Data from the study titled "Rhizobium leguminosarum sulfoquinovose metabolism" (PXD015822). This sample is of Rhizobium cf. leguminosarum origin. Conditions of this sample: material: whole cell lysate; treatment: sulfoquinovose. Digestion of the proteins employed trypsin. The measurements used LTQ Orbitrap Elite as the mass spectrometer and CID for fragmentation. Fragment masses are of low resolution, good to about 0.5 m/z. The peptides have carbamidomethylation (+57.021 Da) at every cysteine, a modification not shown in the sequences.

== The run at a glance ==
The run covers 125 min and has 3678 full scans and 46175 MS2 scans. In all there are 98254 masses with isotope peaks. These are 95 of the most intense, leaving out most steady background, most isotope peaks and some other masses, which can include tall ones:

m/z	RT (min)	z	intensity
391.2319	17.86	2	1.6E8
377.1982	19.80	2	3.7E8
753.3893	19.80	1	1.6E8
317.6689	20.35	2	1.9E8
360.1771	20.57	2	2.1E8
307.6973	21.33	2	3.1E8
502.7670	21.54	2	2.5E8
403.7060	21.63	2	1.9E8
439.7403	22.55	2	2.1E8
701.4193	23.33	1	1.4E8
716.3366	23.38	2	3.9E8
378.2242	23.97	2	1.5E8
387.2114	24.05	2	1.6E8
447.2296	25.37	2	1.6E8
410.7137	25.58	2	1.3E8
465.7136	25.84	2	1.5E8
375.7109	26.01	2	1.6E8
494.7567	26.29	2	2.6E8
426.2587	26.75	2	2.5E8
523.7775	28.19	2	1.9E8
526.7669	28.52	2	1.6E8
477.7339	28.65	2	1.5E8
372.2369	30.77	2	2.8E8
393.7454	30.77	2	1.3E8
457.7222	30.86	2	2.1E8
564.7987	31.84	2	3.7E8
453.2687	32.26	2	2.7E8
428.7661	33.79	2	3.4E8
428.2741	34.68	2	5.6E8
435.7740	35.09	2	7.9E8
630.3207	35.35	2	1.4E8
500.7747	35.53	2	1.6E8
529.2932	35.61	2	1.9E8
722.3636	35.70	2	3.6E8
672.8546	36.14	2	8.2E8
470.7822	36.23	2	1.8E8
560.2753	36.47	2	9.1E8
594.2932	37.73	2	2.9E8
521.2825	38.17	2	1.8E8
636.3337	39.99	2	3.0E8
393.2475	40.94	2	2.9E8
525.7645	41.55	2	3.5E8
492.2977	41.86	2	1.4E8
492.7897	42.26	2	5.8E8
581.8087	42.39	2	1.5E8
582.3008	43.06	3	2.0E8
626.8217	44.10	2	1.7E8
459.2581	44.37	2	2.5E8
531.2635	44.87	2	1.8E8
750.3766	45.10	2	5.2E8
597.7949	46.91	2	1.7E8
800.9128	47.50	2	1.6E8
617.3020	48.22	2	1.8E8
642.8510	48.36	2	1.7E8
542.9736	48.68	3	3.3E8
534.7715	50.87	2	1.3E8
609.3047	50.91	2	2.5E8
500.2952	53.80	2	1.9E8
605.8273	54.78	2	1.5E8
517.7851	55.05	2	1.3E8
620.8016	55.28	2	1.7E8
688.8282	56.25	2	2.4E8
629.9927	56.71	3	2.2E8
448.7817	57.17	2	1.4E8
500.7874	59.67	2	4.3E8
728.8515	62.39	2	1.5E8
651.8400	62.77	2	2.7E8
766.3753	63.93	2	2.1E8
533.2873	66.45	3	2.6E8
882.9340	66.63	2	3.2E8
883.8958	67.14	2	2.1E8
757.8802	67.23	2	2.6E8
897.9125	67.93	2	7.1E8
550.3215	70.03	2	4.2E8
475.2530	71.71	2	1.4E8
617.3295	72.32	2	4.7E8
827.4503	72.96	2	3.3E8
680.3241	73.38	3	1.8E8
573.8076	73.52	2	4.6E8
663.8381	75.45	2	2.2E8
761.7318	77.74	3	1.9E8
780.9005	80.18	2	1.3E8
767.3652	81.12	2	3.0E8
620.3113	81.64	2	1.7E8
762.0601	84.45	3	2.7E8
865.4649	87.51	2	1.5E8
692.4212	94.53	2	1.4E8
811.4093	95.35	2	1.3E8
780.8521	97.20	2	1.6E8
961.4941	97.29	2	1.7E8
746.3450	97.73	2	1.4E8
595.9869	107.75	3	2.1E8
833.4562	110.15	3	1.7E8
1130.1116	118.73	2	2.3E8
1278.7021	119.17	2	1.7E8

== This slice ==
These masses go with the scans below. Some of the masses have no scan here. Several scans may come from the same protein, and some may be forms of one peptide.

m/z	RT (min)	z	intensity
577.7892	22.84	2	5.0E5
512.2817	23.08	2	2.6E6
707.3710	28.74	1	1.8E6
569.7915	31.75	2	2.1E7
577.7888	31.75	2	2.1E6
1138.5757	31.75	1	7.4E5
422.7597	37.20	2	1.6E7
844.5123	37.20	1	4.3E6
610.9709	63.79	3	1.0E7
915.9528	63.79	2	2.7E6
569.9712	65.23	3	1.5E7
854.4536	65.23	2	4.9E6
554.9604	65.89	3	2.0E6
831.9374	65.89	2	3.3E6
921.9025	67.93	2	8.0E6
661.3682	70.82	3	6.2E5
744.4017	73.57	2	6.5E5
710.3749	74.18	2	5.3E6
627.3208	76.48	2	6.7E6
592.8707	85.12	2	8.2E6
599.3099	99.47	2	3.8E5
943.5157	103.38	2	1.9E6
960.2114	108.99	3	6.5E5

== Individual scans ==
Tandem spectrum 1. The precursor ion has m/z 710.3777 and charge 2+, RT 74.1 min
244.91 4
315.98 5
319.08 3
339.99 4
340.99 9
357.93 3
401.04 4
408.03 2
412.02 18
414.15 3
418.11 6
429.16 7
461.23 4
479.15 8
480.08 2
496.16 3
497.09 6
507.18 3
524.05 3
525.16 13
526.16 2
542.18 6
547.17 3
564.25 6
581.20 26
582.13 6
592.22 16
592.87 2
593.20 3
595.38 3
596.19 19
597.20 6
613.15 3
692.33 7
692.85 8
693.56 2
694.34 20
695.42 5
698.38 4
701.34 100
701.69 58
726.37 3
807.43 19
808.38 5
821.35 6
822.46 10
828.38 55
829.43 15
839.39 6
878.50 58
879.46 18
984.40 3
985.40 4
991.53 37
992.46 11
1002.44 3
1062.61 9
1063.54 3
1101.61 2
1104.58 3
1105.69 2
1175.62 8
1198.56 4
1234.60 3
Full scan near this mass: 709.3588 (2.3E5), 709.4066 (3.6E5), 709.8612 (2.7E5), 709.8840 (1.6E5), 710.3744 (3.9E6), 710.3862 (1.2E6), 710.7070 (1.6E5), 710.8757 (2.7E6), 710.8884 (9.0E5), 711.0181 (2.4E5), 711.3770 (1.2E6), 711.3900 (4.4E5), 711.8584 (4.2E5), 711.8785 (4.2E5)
Putative IDs:
1) QGGDAIALLYVDGK	0.99
Fragment matches: 319.08 = y3, 340.99 = b4-NH3, 412.02 = b5-NH3, 418.11 = y4, 429.16 = b5, 525.16 = b6-NH3, 526.16 = b6-NH3 13C, 542.18 = b6, 564.25 = y5-NH3, 581.20 = y5, 582.13 = y5 13C, 596.19 = b7-NH3, 597.20 = b7-NH3 13C, 613.15 = b7, 694.34 = y6, 695.42 = y6 13C, 698.38 = a8, 701.34 = prec-H2O 2+, 726.37 = b8, 807.43 = y7, 808.38 = y7 13C, 821.35 = b9-H2O, 822.46 = b9-NH3, 839.39 = b9, 878.50 = y8, 879.46 = y8 13C, 984.40 = b10-H2O, 985.40 = b10-NH3, 991.53 = y9, 992.46 = y9 13C, 1002.44 = b10, 1062.61 = y10, 1063.54 = y10 13C, 1101.61 = b11, 1198.56 = b12-H2O, 1234.60 = y12

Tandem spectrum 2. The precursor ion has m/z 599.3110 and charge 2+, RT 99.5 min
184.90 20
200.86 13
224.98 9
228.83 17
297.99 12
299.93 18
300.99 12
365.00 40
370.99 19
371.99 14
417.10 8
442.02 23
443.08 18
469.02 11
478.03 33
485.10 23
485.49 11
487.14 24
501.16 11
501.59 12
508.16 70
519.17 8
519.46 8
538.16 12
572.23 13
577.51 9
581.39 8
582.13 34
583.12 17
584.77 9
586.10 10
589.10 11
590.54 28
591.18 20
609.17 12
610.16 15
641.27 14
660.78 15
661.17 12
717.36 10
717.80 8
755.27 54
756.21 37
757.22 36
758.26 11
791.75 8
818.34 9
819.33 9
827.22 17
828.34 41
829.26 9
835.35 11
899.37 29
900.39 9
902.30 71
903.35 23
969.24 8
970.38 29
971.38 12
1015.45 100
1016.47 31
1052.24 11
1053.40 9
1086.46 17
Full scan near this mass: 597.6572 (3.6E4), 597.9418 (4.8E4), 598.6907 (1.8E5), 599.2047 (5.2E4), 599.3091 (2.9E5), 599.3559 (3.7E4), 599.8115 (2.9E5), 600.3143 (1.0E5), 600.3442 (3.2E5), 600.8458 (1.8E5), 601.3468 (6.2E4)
Putative IDs:
1) DLAAAFADYLK	0.99
Fragment matches: 200.86 = a2, 228.83 = b2, 299.93 = b3, 370.99 = b4, 442.02 = b5, 485.10 = y9 2+, 538.16 = y4, 589.10 = b6, 609.17 = y5, 756.21 = y6, 827.22 = y7, 969.24 = y9

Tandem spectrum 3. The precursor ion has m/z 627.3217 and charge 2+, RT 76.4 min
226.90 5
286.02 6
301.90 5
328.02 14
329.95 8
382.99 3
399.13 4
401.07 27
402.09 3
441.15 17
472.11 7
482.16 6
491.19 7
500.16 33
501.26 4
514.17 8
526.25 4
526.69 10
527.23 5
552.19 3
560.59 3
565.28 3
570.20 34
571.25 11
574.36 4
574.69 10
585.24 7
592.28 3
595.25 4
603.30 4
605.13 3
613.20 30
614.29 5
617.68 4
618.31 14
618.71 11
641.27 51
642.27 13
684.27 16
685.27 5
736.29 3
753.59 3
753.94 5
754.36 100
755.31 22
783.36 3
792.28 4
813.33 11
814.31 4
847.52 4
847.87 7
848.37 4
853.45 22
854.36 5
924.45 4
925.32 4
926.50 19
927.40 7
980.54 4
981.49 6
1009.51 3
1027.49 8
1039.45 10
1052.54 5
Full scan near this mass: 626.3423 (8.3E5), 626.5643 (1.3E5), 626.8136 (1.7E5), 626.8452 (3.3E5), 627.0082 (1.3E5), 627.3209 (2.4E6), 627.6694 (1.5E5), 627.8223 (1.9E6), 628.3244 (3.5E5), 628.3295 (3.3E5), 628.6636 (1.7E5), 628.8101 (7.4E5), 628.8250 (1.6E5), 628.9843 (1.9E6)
Putative IDs:
1) VDDAVLAELTAH	0.99
Fragment matches: 226.90 = y2, 328.02 = y3, 382.99 = b4-H2O, 401.07 = b4, 402.09 = b4 13C, 441.15 = y4, 472.11 = a5, 482.16 = b5-H2O, 500.16 = b5, 501.26 = b5 13C, 552.19 = y5-H2O, 570.20 = y5, 571.25 = y5 13C, 585.24 = a6, 595.25 = b6-H2O, 613.20 = b6, 614.29 = b6 13C, 618.31 = prec-H2O 2+, 641.27 = y6, 642.27 = y6 13C, 684.27 = b7, 685.27 = b7 13C, 736.29 = y7-H2O, 754.36 = y7, 755.31 = y7 13C, 813.33 = b8, 814.31 = b8 13C, 853.45 = y8, 854.36 = y8 13C, 924.45 = y9, 926.50 = b9, 927.40 = b9 13C, 1009.51 = b10-H2O, 1027.49 = b10, 1039.45 = y10

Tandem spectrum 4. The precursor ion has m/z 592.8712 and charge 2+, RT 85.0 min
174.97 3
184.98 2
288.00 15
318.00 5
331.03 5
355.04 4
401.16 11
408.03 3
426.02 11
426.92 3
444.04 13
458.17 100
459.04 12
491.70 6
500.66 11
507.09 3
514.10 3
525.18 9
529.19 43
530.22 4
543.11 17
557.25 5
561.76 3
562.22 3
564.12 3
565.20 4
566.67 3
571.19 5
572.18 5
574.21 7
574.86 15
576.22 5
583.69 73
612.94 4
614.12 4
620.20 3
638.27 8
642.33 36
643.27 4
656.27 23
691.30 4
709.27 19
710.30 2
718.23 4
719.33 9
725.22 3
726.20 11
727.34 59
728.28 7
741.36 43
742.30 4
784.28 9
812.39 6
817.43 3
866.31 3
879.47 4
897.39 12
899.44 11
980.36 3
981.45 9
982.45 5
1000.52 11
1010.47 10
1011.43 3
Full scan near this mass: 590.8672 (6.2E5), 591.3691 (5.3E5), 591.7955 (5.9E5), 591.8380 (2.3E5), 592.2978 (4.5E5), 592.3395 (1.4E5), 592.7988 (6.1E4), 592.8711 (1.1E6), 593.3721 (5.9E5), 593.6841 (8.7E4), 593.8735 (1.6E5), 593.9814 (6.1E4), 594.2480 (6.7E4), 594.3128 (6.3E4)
Putative IDs:
1) ALTSAVLAGLIR	0.99
Fragment matches: 174.97 = y1, 184.98 = b2, 288.00 = y2, 355.04 = b4-H2O, 401.16 = y3, 426.02 = b5-H2O, 426.92 = b5-H2O 13C, 444.04 = b5, 458.17 = y4, 459.04 = y4 13C, 500.66 = y10 2+, 525.18 = b6-H2O, 529.19 = y5, 530.22 = y5 13C, 543.11 = b6, 557.25 = y11 2+, 583.69 = prec-H2O 2+, 638.27 = b7-H2O, 642.33 = y6, 643.27 = y6 13C, 656.27 = b7, 709.27 = b8-H2O, 710.30 = b8-H2O 13C, 727.34 = b8, 728.28 = b8 13C, 741.36 = y7, 742.30 = y7 13C, 784.28 = b9, 812.39 = y8, 879.47 = b10-H2O, 897.39 = b10, 899.44 = y9, 1000.52 = y10, 1010.47 = b11, 1011.43 = b11 13C

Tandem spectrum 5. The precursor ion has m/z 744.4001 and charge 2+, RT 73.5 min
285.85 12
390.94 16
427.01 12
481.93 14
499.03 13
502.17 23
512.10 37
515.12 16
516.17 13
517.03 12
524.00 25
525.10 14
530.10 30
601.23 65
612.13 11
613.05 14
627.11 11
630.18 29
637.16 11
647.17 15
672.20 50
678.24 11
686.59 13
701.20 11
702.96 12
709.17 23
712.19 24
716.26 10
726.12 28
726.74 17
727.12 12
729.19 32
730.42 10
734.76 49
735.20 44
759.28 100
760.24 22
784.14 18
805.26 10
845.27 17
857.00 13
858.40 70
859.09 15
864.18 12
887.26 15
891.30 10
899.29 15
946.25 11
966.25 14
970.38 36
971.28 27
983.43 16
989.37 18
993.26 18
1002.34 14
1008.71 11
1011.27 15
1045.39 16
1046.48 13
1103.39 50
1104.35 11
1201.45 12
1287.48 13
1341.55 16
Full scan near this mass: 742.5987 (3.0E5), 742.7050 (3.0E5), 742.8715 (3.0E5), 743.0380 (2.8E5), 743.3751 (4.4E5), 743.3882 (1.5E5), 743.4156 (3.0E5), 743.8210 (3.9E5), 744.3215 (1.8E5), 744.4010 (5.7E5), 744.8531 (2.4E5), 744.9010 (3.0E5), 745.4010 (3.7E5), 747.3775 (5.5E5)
Putative IDs:
1) VADVNMVSAPIMIK	0.99
Fragment matches: 285.85 = b3, 499.03 = b5, 601.23 = y5, 612.13 = b6-H2O, 613.05 = b6-NH3, 630.18 = b6, 672.20 = y6, 701.20 = a7, 712.19 = b7-NH3, 729.19 = b7, 735.20 = prec-H2O 2+, 759.28 = y7, 760.24 = y7 13C, 858.40 = y8, 887.26 = b9, 966.25 = b10-H2O, 989.37 = y9, 1103.39 = y10, 1104.35 = y10 13C, 1341.55 = b13

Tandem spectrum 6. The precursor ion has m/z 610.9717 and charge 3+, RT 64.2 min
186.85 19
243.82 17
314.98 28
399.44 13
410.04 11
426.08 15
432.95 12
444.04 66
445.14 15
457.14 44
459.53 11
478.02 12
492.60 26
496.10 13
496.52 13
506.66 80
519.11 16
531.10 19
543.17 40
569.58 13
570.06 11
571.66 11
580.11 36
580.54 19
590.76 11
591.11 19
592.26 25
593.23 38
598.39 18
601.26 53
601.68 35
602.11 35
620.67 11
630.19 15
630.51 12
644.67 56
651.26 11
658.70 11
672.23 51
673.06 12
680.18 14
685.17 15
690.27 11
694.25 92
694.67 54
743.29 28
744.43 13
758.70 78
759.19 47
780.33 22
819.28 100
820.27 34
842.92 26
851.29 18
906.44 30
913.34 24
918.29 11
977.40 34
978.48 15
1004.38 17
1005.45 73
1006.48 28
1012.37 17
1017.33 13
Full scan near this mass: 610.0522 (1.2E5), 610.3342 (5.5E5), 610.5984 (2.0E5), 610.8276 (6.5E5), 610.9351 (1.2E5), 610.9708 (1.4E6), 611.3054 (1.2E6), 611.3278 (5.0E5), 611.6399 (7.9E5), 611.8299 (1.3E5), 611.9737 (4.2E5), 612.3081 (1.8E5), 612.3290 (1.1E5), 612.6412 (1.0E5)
Putative IDs:
1) SGHVAGAAFDVFEVEPAK	0.99
Fragment matches: 314.98 = y3, 410.04 = y7 2+, 426.08 = y4-H2O, 444.04 = y4, 445.14 = y4 13C, 457.14 = b10 2+, 506.66 = b11 2+, 543.17 = y5, 580.11 = b7 or b12 2+, 590.76 = y10 2+, 644.67 = b13 2+, 651.26 = b8, 672.23 = y6, 673.06 = y6 13C, 685.17 = b14-H2O 2+, 690.27 = y13 2+, 694.25 = b14 2+, 758.70 = b15 2+, 819.28 = y7, 820.27 = y7 13C, 842.92 = b17 2+, 913.34 = b10, 918.29 = y8, 1012.37 = b11

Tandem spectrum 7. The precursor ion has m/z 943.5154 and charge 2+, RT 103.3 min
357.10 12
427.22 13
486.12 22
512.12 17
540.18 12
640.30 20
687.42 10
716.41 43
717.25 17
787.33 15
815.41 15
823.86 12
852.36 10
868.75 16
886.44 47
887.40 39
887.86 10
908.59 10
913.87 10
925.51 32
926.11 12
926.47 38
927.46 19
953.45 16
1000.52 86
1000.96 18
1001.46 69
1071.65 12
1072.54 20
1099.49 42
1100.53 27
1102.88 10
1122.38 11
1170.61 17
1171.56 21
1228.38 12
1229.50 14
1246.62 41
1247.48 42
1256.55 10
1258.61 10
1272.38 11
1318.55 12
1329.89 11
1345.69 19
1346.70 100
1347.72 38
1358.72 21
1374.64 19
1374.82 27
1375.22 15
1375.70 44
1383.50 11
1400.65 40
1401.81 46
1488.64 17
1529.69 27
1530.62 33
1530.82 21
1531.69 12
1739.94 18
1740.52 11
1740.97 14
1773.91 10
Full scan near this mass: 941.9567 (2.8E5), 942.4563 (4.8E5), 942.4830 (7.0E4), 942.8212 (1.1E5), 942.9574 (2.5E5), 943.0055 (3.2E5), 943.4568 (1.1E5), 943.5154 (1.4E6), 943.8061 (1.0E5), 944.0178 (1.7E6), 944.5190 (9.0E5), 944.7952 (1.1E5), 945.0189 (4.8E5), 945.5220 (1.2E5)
Putative IDs:
1) LADVLGAFVGQVTEEPIK	0.99
Fragment matches: 357.10 = y3, 486.12 = y4, 512.12 = b5, 640.30 = b7, 716.41 = y6, 717.25 = y6 13C, 787.33 = b8, 815.41 = y7, 886.44 = b9, 925.51 = b10-H2O or y8-H2O, 1000.52 = y9, 1071.65 = b11, 1099.49 = y10, 1100.53 = y10 13C, 1170.61 = b12, 1246.62 = y11, 1374.64 = y13, 1400.65 = b14, 1529.69 = b15, 1739.94 = b17

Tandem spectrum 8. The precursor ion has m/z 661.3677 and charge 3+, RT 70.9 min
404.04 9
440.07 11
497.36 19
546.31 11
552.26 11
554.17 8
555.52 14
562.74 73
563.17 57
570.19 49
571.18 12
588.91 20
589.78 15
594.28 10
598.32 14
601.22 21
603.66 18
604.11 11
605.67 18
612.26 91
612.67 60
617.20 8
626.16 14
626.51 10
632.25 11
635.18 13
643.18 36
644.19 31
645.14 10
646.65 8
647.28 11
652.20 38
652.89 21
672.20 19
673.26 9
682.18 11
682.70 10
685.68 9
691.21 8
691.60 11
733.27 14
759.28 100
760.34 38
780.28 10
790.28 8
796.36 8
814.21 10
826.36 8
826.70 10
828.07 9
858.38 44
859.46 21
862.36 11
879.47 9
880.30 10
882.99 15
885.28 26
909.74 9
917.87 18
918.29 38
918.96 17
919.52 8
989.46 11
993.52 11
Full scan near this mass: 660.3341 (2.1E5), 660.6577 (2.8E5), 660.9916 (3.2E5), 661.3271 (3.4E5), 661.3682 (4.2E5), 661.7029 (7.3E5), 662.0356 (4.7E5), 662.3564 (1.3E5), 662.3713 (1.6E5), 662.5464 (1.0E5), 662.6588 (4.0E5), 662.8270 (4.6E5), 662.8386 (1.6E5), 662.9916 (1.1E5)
Compared with scan 5, this peptide measures about 494.30 Da heavier. Shared peaks include scan 5's y5, y6, y7, y8 and y9. Shifted by that mass: that scan's b3 to 780.28 (b7 here), b5 to 993.52 (b9 here).
Putative IDs:
1) IRPQVADVNMVSAPIMIK	0.99
Fragment matches: 497.36 = b9 2+, 552.26 = y10 2+, 562.74 = b10 2+, 594.28 = b5, 601.22 = y5, 612.26 = b11 2+, 672.20 = y6, 673.26 = y6 13C, 691.21 = b13 2+, 759.28 = y7, 760.34 = y7 13C, 780.28 = b7, 796.36 = b15 2+, 858.38 = y8, 859.46 = y8 13C, 862.36 = b8-NH3 or b16 2+, 879.47 = b8, 918.29 = b17 2+, 989.46 = y9, 993.52 = b9

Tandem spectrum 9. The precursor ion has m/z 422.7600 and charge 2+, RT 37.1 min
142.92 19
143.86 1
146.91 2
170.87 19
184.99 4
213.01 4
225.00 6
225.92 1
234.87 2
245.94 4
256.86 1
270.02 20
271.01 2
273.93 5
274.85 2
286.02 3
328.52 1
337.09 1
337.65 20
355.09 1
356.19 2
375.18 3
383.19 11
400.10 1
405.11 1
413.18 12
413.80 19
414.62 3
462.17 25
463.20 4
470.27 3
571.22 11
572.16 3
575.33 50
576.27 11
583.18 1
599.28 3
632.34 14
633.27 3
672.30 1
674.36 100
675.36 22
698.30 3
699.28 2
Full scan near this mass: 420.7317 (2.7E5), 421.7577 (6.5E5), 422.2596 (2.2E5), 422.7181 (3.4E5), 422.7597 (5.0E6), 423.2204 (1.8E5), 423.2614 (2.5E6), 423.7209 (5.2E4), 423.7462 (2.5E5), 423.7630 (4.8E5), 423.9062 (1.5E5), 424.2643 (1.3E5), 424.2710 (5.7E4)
Putative IDs:
1) GIVLSEVK	0.99
Fragment matches: 142.92 = a2, 270.02 = b3, 337.65 = y6 2+, 375.18 = y3, 383.19 = b4, 413.80 = prec-H2O 2+, 462.17 = y4, 463.20 = y4 13C, 470.27 = b5, 571.22 = a6, 575.33 = y5, 576.27 = y5 13C, 599.28 = b6, 674.36 = y6, 675.36 = y6 13C, 698.30 = b7, 699.28 = b7 13C

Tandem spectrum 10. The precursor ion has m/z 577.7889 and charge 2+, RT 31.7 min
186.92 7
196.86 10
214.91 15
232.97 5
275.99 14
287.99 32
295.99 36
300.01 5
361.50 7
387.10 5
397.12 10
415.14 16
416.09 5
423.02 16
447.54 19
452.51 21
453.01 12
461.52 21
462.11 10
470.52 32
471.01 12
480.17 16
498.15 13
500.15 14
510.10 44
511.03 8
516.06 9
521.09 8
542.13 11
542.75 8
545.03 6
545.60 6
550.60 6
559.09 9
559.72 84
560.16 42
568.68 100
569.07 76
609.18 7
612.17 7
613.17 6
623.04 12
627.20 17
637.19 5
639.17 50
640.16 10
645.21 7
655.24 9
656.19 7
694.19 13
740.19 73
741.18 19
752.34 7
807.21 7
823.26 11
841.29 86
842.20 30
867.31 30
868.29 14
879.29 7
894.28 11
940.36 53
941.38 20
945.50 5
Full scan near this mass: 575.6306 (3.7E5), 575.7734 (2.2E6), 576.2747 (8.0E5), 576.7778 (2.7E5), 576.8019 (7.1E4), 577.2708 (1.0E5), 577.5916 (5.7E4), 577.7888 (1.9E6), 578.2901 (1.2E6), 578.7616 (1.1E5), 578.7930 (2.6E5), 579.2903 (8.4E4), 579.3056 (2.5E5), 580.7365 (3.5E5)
Putative IDs:
1) LTVTTESM[Oxidation]TR	0.99
Fragment matches: 186.92 = a2, 214.91 = b2, 275.99 = y2, 295.99 = b3-H2O, 387.10 = a4, 397.12 = b4-H2O, 415.14 = b4, 416.09 = b4 13C, 423.02 = y3, 470.52 = y8 2+, 498.15 = b5-H2O, 510.10 = y4, 511.03 = y4 13C, 516.06 = b5, 521.09 = y9 2+, 568.68 = prec-H2O 2+, 627.20 = b6-H2O, 639.17 = y5, 640.16 = y5 13C, 645.21 = b6, 740.19 = y6, 741.18 = y6 13C, 823.26 = y7-H2O, 841.29 = y7, 842.20 = y7 13C, 879.29 = b8, 940.36 = y8, 941.38 = y8 13C

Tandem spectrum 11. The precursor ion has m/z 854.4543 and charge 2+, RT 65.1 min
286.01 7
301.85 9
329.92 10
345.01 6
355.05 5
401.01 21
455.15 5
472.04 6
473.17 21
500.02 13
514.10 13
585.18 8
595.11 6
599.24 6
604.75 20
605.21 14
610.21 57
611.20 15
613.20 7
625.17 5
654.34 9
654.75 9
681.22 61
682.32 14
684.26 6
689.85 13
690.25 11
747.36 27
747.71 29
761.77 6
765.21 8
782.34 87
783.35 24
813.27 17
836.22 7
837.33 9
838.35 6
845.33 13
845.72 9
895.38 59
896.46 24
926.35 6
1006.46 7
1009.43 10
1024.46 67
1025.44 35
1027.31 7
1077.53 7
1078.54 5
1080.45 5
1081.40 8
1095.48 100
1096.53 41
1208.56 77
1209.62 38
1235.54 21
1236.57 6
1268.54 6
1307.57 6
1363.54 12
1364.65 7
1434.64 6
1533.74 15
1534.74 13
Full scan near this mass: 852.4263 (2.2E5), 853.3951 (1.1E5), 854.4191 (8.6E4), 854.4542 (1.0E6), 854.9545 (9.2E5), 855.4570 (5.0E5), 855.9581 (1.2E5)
Compared with scan 3, the neutral mass is about 454.27 Da heavier. The peaks in common include scan 3's b4, b5, b6, b7, b8, b9 and b10. Moved by the same mass: scan 3's y2 to 681.22 (y6 here), y3 to 782.34 (y7 here), y4 to 895.38 (y8 here), y5 to 1024.46 (y9 here), y6 to 1095.48 (y10 here).
Putative IDs:
1) VDDAVLAELTAHQAVR	0.99
Fragment matches: 329.92 = b3, 345.01 = y3, 401.01 = b4, 455.15 = y4-H2O, 472.04 = a5, 473.17 = y4, 500.02 = b5, 585.18 = a6, 595.11 = b6-H2O, 604.75 = y11 2+, 610.21 = y5, 611.20 = y5 13C, 613.20 = b6, 654.34 = y12 2+, 681.22 = y6, 682.32 = y6 13C, 684.26 = b7, 689.85 = y13 2+, 747.36 = y14 2+, 765.21 = y7-NH3, 782.34 = y7, 783.35 = y7 13C, 813.27 = b8, 845.33 = prec-H2O 2+, 895.38 = y8, 896.46 = y8 13C, 926.35 = b9, 1006.46 = y9-H2O, 1009.43 = b10-H2O, 1024.46 = y9, 1025.44 = y9 13C, 1027.31 = b10, 1077.53 = y10-H2O, 1080.45 = b11-H2O, 1095.48 = y10, 1096.53 = y10 13C, 1208.56 = y11, 1209.62 = y11 13C, 1235.54 = b12, 1236.57 = b12 13C, 1307.57 = y12, 1363.54 = b13, 1364.65 = b13 13C, 1434.64 = b14, 1533.74 = b15, 1534.74 = b15 13C

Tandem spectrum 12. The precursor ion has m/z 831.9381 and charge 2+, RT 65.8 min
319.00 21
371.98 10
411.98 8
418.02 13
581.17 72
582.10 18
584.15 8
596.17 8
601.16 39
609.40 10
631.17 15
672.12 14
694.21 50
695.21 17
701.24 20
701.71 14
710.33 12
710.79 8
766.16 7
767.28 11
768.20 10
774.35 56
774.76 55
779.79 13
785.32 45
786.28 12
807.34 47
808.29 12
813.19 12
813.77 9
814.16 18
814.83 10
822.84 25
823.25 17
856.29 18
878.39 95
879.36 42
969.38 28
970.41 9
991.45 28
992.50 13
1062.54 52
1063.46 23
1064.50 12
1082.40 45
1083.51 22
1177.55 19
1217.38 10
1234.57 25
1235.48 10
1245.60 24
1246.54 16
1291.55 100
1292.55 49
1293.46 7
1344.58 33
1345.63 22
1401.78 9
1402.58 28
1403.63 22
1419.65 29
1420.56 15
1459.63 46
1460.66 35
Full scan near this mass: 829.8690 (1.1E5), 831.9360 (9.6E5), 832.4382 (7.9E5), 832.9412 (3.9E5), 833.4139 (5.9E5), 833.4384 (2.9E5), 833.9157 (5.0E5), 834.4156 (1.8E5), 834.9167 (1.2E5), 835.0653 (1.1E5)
Compared with scan 1, this peptide measures about 243.12 Da heavier. Shared peaks include scan 1's y4, y5, y6, y7, y8, y9, y10 and y12. Moved by the same mass: scan 1's b5 to 672.12 (b7 here), b6 to 785.32 (b8 here), b7 to 856.29 (b9 here), b8 to 969.38 (b10 here), b9 to 1082.40 (b11 here).
Putative IDs:
1) DKQGGDAIALLYVDGK	0.99
Fragment matches: 319.00 = y3, 371.98 = b3, 411.98 = b4-NH3, 418.02 = y4, 581.17 = y5, 582.10 = y5 13C, 584.15 = b6-NH3, 601.16 = b6, 672.12 = b7, 694.21 = y6, 695.21 = y6 13C, 710.33 = y14 2+, 767.28 = b8-H2O, 774.35 = y15 2+, 785.32 = b8, 786.28 = b8 13C, 807.34 = y7, 808.29 = y7 13C, 822.84 = prec-H2O 2+, 856.29 = b9, 878.39 = y8, 879.36 = y8 13C, 969.38 = b10, 970.41 = b10 13C, 991.45 = y9, 992.50 = y9 13C, 1062.54 = y10, 1063.46 = y10 13C, 1082.40 = b11, 1083.51 = b11 13C, 1177.55 = y11, 1234.57 = y12, 1235.48 = y12 13C, 1245.60 = b12, 1246.54 = b12 13C, 1291.55 = y13, 1292.55 = y13 13C, 1344.58 = b13, 1345.63 = b13 13C, 1402.58 = y14-NH3, 1403.63 = y14-NH3 13C, 1419.65 = y14, 1420.56 = y14 13C, 1459.63 = b14, 1460.66 = b14 13C

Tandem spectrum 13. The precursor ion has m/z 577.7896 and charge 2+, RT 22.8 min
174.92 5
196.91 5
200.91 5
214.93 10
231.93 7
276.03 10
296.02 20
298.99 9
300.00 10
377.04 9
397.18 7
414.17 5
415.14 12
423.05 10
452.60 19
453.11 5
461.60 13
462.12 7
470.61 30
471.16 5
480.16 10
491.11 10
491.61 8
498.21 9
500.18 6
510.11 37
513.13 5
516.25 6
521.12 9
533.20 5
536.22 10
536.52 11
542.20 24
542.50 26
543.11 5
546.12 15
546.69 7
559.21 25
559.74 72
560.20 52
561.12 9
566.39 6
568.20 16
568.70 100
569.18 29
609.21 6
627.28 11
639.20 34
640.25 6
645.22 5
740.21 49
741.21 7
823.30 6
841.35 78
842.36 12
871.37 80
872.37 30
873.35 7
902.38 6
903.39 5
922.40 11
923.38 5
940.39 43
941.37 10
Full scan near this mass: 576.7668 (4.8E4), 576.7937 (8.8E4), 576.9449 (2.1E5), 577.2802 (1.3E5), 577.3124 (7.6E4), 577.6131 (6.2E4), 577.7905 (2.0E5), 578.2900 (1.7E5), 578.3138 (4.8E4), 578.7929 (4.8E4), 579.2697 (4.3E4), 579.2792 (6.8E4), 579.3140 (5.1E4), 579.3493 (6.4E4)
The same precursor as scan 10, but 9 min earlier. Shared peaks include that scan's y3, y4, y5, y6, y7, y8, y8 2+ and y9 2+.
Putative IDs:
1) LTVTTESM[Oxidation]TR	0.99
Fragment matches: 174.92 = y1, 196.91 = b2-H2O, 214.93 = b2, 276.03 = y2, 296.02 = b3-H2O, 397.18 = b4-H2O, 415.14 = b4, 423.05 = y3, 470.61 = y8 2+, 498.21 = b5-H2O, 510.11 = y4, 516.25 = b5, 521.12 = y9 2+, 568.70 = prec-H2O 2+, 627.28 = b6-H2O, 639.20 = y5, 640.25 = y5 13C, 645.22 = b6, 740.21 = y6, 741.21 = y6 13C, 823.30 = y7-H2O, 841.35 = y7, 842.36 = y7 13C, 940.39 = y8, 941.37 = y8 13C

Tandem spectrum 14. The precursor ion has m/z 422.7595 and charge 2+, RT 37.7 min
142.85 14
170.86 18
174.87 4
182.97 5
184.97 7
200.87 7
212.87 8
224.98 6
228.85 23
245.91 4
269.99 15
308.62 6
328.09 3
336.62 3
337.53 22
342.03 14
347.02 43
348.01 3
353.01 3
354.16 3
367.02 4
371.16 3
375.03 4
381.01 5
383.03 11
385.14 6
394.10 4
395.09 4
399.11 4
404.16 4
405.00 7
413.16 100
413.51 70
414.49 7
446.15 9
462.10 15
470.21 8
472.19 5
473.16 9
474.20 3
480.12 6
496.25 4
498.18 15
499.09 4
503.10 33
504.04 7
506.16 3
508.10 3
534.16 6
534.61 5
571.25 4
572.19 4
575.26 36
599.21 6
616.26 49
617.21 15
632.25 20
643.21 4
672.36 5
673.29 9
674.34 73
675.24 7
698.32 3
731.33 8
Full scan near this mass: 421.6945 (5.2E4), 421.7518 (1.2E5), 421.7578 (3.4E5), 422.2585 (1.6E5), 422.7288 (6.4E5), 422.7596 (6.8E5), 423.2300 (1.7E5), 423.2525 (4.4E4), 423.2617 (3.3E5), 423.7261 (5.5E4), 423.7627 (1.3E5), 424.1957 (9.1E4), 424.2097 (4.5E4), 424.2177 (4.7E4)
Same precursor as scan 9. Shared peaks include scan 9's b5, b6, b7, y3, y4, y5, y6 and y6 2+.
Putative IDs:
1) GIVLSEVK	0.99
Fragment matches: 142.85 = a2, 170.86 = b2, 245.91 = y2, 269.99 = b3, 337.53 = y6 2+, 375.03 = y3, 383.03 = b4, 413.51 = prec-H2O 2+, 462.10 = y4, 470.21 = b5, 575.26 = y5, 599.21 = b6, 674.34 = y6, 675.24 = y6 13C, 698.32 = b7

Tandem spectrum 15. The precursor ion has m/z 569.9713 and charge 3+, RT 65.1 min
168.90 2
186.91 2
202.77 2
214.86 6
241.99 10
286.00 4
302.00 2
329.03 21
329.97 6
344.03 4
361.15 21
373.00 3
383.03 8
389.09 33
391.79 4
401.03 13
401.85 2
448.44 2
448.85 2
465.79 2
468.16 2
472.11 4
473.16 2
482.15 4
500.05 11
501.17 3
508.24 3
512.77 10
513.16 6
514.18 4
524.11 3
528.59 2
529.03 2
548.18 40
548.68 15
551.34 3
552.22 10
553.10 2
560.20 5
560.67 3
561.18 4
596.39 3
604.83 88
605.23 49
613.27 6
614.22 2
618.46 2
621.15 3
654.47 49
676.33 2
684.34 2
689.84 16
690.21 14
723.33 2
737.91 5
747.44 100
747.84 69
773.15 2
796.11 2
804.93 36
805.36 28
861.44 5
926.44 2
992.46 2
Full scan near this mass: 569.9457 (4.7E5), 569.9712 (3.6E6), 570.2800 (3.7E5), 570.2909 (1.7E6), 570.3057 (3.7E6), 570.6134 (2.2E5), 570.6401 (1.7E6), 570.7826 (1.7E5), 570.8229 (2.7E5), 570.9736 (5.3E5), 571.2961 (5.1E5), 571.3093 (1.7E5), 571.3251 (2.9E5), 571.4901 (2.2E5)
The same neutral mass as scan 11, at another charge and at about the same time. The peaks in common include that scan's b5, b6, b7, b9, y11 2+, y12 2+, y13 2+ and y14 2+.
Putative IDs:
1) VDDAVLAELTAHQAVR	0.99
Fragment matches: 214.86 = b2, 383.03 = b4-H2O, 401.03 = b4, 401.85 = b4 13C, 482.15 = b5-H2O, 500.05 = b5, 501.17 = b5 13C, 512.77 = y9 2+, 548.18 = y10 2+, 604.83 = y11 2+, 613.27 = b6, 614.22 = b6 13C, 618.46 = b12 2+, 654.47 = y12 2+, 684.34 = b7, 689.84 = y13 2+, 747.44 = y14 2+, 804.93 = y15 2+, 926.44 = b9

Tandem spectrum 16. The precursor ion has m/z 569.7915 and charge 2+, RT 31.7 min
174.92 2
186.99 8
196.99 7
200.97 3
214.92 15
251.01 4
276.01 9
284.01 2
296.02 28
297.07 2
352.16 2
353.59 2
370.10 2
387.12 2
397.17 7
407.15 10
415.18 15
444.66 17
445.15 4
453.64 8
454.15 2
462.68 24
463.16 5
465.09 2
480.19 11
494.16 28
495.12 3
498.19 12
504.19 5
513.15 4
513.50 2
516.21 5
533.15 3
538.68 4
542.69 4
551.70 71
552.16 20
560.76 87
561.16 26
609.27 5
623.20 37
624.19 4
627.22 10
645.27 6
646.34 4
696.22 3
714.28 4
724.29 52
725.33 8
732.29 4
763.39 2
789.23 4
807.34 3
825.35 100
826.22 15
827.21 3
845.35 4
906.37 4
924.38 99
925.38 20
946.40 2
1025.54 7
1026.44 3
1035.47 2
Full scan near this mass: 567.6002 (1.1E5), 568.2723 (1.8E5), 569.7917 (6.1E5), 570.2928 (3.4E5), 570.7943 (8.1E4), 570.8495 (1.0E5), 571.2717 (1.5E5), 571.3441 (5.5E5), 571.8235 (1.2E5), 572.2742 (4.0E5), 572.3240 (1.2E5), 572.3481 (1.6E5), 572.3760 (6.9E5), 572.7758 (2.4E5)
Against scan 10, the neutral mass is about 15.99 Da lighter. Recurring here: that scan's b2, b4, b5, b6 and y2. Moved by the same mass: scan 10's y3 to 407.15, y4 to 494.16, y5 to 623.20, y6 to 724.29, y7 to 825.35.
Putative IDs:
1) LTVTTESMTR	0.99
Fragment matches: 186.99 = a2, 196.99 = b2-H2O, 214.92 = b2, 276.01 = y2, 296.02 = b3-H2O, 397.17 = b4-H2O, 407.15 = y3, 415.18 = b4, 462.68 = y8 2+, 494.16 = y4, 495.12 = y4 13C, 498.19 = b5-H2O, 513.15 = y9 2+, 516.21 = b5, 560.76 = prec-H2O 2+, 623.20 = y5, 624.19 = y5 13C, 627.22 = b6-H2O, 645.27 = b6, 714.28 = b7-H2O, 724.29 = y6, 725.33 = y6 13C, 732.29 = b7, 807.34 = y7-H2O, 825.35 = y7, 826.22 = y7 13C, 845.35 = b8-H2O, 906.37 = y8-H2O, 924.38 = y8, 925.38 = y8 13C, 946.40 = b9-H2O, 1025.54 = y9, 1026.44 = y9 13C

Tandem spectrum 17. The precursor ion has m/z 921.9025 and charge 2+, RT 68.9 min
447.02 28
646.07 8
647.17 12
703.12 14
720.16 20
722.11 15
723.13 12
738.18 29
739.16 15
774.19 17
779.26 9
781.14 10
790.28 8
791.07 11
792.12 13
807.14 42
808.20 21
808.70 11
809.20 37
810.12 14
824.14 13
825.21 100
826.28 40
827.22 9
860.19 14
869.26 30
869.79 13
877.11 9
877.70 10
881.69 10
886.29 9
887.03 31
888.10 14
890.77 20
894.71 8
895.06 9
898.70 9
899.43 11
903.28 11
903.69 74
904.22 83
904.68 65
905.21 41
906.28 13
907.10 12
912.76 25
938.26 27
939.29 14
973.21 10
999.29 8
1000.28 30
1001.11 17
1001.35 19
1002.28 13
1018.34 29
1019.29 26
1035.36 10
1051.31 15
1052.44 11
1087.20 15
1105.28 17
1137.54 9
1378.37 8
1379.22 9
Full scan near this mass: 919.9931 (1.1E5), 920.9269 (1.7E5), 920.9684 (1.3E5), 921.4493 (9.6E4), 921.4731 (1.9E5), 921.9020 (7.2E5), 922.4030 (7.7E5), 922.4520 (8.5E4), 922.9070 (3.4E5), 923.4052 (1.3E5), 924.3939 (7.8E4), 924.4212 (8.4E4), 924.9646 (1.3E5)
Putative IDs: no reliable match

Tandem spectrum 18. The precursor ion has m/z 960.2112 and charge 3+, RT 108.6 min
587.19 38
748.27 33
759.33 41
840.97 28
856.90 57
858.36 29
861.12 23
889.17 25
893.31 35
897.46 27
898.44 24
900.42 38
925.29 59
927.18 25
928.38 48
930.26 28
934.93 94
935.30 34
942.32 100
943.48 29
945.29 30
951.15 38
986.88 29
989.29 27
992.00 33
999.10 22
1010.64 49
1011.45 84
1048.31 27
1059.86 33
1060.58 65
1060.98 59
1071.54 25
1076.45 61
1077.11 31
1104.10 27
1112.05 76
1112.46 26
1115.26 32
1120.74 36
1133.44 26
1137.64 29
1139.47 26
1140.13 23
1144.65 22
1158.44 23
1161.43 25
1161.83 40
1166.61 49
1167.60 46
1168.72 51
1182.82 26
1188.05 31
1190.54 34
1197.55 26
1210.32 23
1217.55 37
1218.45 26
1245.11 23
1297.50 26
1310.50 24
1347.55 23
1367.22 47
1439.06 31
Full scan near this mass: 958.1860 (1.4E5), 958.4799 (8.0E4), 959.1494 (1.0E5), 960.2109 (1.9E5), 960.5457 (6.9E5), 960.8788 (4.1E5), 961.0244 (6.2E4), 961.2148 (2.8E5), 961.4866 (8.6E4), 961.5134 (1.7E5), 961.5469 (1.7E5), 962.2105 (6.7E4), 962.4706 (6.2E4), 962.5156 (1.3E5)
Compared with scan 8, the neutral mass is about 896.53 Da heavier. Recurring here: that scan's y7, y8 and y9. Moved by the same mass, divided by the ion's charge: that scan's b9 2+ to 945.29 (b19 2+ here), b10 2+ to 1011.45 (b20 2+ here), b11 2+ to 1060.58 (b21 2+ here), b13 2+ to 1139.47 (b23 2+ here).
Putative IDs:
1) ALTSAVLAGLIRPQVADVNMVSAPIMIK	0.99
Fragment matches: 759.33 = y7, 856.90 = y16 2+, 858.36 = y8, 897.46 = b10, 934.93 = y17 2+, 945.29 = b19 2+, 989.29 = y9, 992.00 = y18 2+, 1010.64 = b11, 1011.45 = b20 2+, 1048.31 = y19 2+, 1060.58 = b21 2+, 1076.45 = y20 2+, 1104.10 = b22 2+, 1112.05 = y21 2+, 1139.47 = b23 2+, 1166.61 = b12, 1168.72 = y22 2+, 1188.05 = b24 2+, 1297.50 = y25 2+, 1310.50 = b26 2+, 1347.55 = y26 2+, 1367.22 = b27 2+

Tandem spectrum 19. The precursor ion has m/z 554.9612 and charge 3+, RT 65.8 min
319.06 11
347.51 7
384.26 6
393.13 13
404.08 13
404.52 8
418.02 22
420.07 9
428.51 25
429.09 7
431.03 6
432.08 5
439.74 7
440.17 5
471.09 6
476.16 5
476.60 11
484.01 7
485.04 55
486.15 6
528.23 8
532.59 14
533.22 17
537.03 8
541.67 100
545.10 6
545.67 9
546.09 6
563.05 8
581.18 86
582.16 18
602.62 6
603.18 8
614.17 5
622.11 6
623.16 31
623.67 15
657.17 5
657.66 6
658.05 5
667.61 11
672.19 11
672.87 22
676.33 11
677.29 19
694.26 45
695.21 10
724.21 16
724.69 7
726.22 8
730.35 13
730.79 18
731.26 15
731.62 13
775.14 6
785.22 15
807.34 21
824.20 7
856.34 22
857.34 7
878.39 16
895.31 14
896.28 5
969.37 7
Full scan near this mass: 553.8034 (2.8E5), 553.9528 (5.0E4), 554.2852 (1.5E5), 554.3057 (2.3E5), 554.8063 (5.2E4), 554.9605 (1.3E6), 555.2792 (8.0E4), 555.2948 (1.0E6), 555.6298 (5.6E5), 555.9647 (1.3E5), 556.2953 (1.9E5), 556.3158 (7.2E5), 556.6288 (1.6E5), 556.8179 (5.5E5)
The same neutral mass as scan 12, in a different charge state and at about the same time. The peaks in common include scan 12's b9, b10, y3, y4, y5, y6, y7 and y8.
Putative IDs:
1) DKQGGDAIALLYVDGK	0.99
Fragment matches: 319.06 = y3, 393.13 = b8 2+, 418.02 = y4, 428.51 = b9 2+, 429.09 = b4, 439.74 = y8 2+, 476.16 = b10-H2O 2+, 485.04 = b10 2+, 541.67 = b11 2+, 581.18 = y5, 582.16 = y5 13C, 623.16 = b12 2+, 672.19 = b7, 672.87 = b13 2+, 677.29 = y6-NH3, 694.26 = y6, 695.21 = y6 13C, 730.79 = b14 2+, 785.22 = b8, 807.34 = y7, 856.34 = b9, 857.34 = b9 13C, 878.39 = y8, 969.37 = b10

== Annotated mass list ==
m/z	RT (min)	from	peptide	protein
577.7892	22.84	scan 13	LTVTTESM[Oxidation]TR	D-3-phosphoglycerate dehydrogenase (A0A1B1CBH5)
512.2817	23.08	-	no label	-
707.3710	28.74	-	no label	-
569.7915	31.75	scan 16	LTVTTESMTR	D-3-phosphoglycerate dehydrogenase (A0A1B1CBH5)
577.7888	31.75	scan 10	LTVTTESM[Oxidation]TR	D-3-phosphoglycerate dehydrogenase (A0A1B1CBH5)
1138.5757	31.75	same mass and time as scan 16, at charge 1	LTVTTESMTR	D-3-phosphoglycerate dehydrogenase (A0A1B1CBH5)
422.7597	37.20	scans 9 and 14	GIVLSEVK	D-3-phosphoglycerate dehydrogenase (A0A1B1CBH5)
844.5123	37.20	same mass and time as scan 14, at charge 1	GIVLSEVK	D-3-phosphoglycerate dehydrogenase (A0A1B1CBH5)
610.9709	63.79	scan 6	SGHVAGAAFDVFEVEPAK	D-3-phosphoglycerate dehydrogenase (A0A1B1CBH5)
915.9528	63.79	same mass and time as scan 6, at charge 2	SGHVAGAAFDVFEVEPAK	D-3-phosphoglycerate dehydrogenase (A0A1B1CBH5)
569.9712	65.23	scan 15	VDDAVLAELTAHQAVR	D-3-phosphoglycerate dehydrogenase (A0A1B1CBH5)
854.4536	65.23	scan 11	VDDAVLAELTAHQAVR	D-3-phosphoglycerate dehydrogenase (A0A1B1CBH5)
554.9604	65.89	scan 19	DKQGGDAIALLYVDGK	D-3-phosphoglycerate dehydrogenase (A0A1B1CBH5)
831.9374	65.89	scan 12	DKQGGDAIALLYVDGK	D-3-phosphoglycerate dehydrogenase (A0A1B1CBH5)
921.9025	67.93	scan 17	no label	-
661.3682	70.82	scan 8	IRPQVADVNMVSAPIMIK	D-3-phosphoglycerate dehydrogenase (A0A1B1CBH5)
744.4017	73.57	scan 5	VADVNMVSAPIMIK	D-3-phosphoglycerate dehydrogenase (A0A1B1CBH5)
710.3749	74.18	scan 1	QGGDAIALLYVDGK	D-3-phosphoglycerate dehydrogenase (A0A1B1CBH5)
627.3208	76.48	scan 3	VDDAVLAELTAH	D-3-phosphoglycerate dehydrogenase (A0A1B1CBH5)
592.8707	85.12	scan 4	ALTSAVLAGLIR	D-3-phosphoglycerate dehydrogenase (A0A1B1CBH5)
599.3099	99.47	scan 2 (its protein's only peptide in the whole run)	DLAAAFADYLK	GTP-binding protein YcjX (A0A7Y2R6C4) (rests on one peptide)
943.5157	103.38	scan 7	LADVLGAFVGQVTEEPIK	D-3-phosphoglycerate dehydrogenase (A0A1B1CBH5)
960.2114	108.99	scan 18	ALTSAVLAGLIRPQVADVNMVSAPIMIK	D-3-phosphoglycerate dehydrogenase (A0A1B1CBH5)

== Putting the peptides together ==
- Scans 1, 3, 4, 5, 6, 7, 8, 9, 10, 11, 12, 13, 14, 15, 16, 18 and 19: 12 peptides of D-3-phosphoglycerate dehydrogenase (BA011_15860, A0A1B1CBH5, Rhizobium leguminosarum). These scans cover residues 249-266, 333-350, 367-394, 397-404, 417-426 and 490-521 of its 531 residues.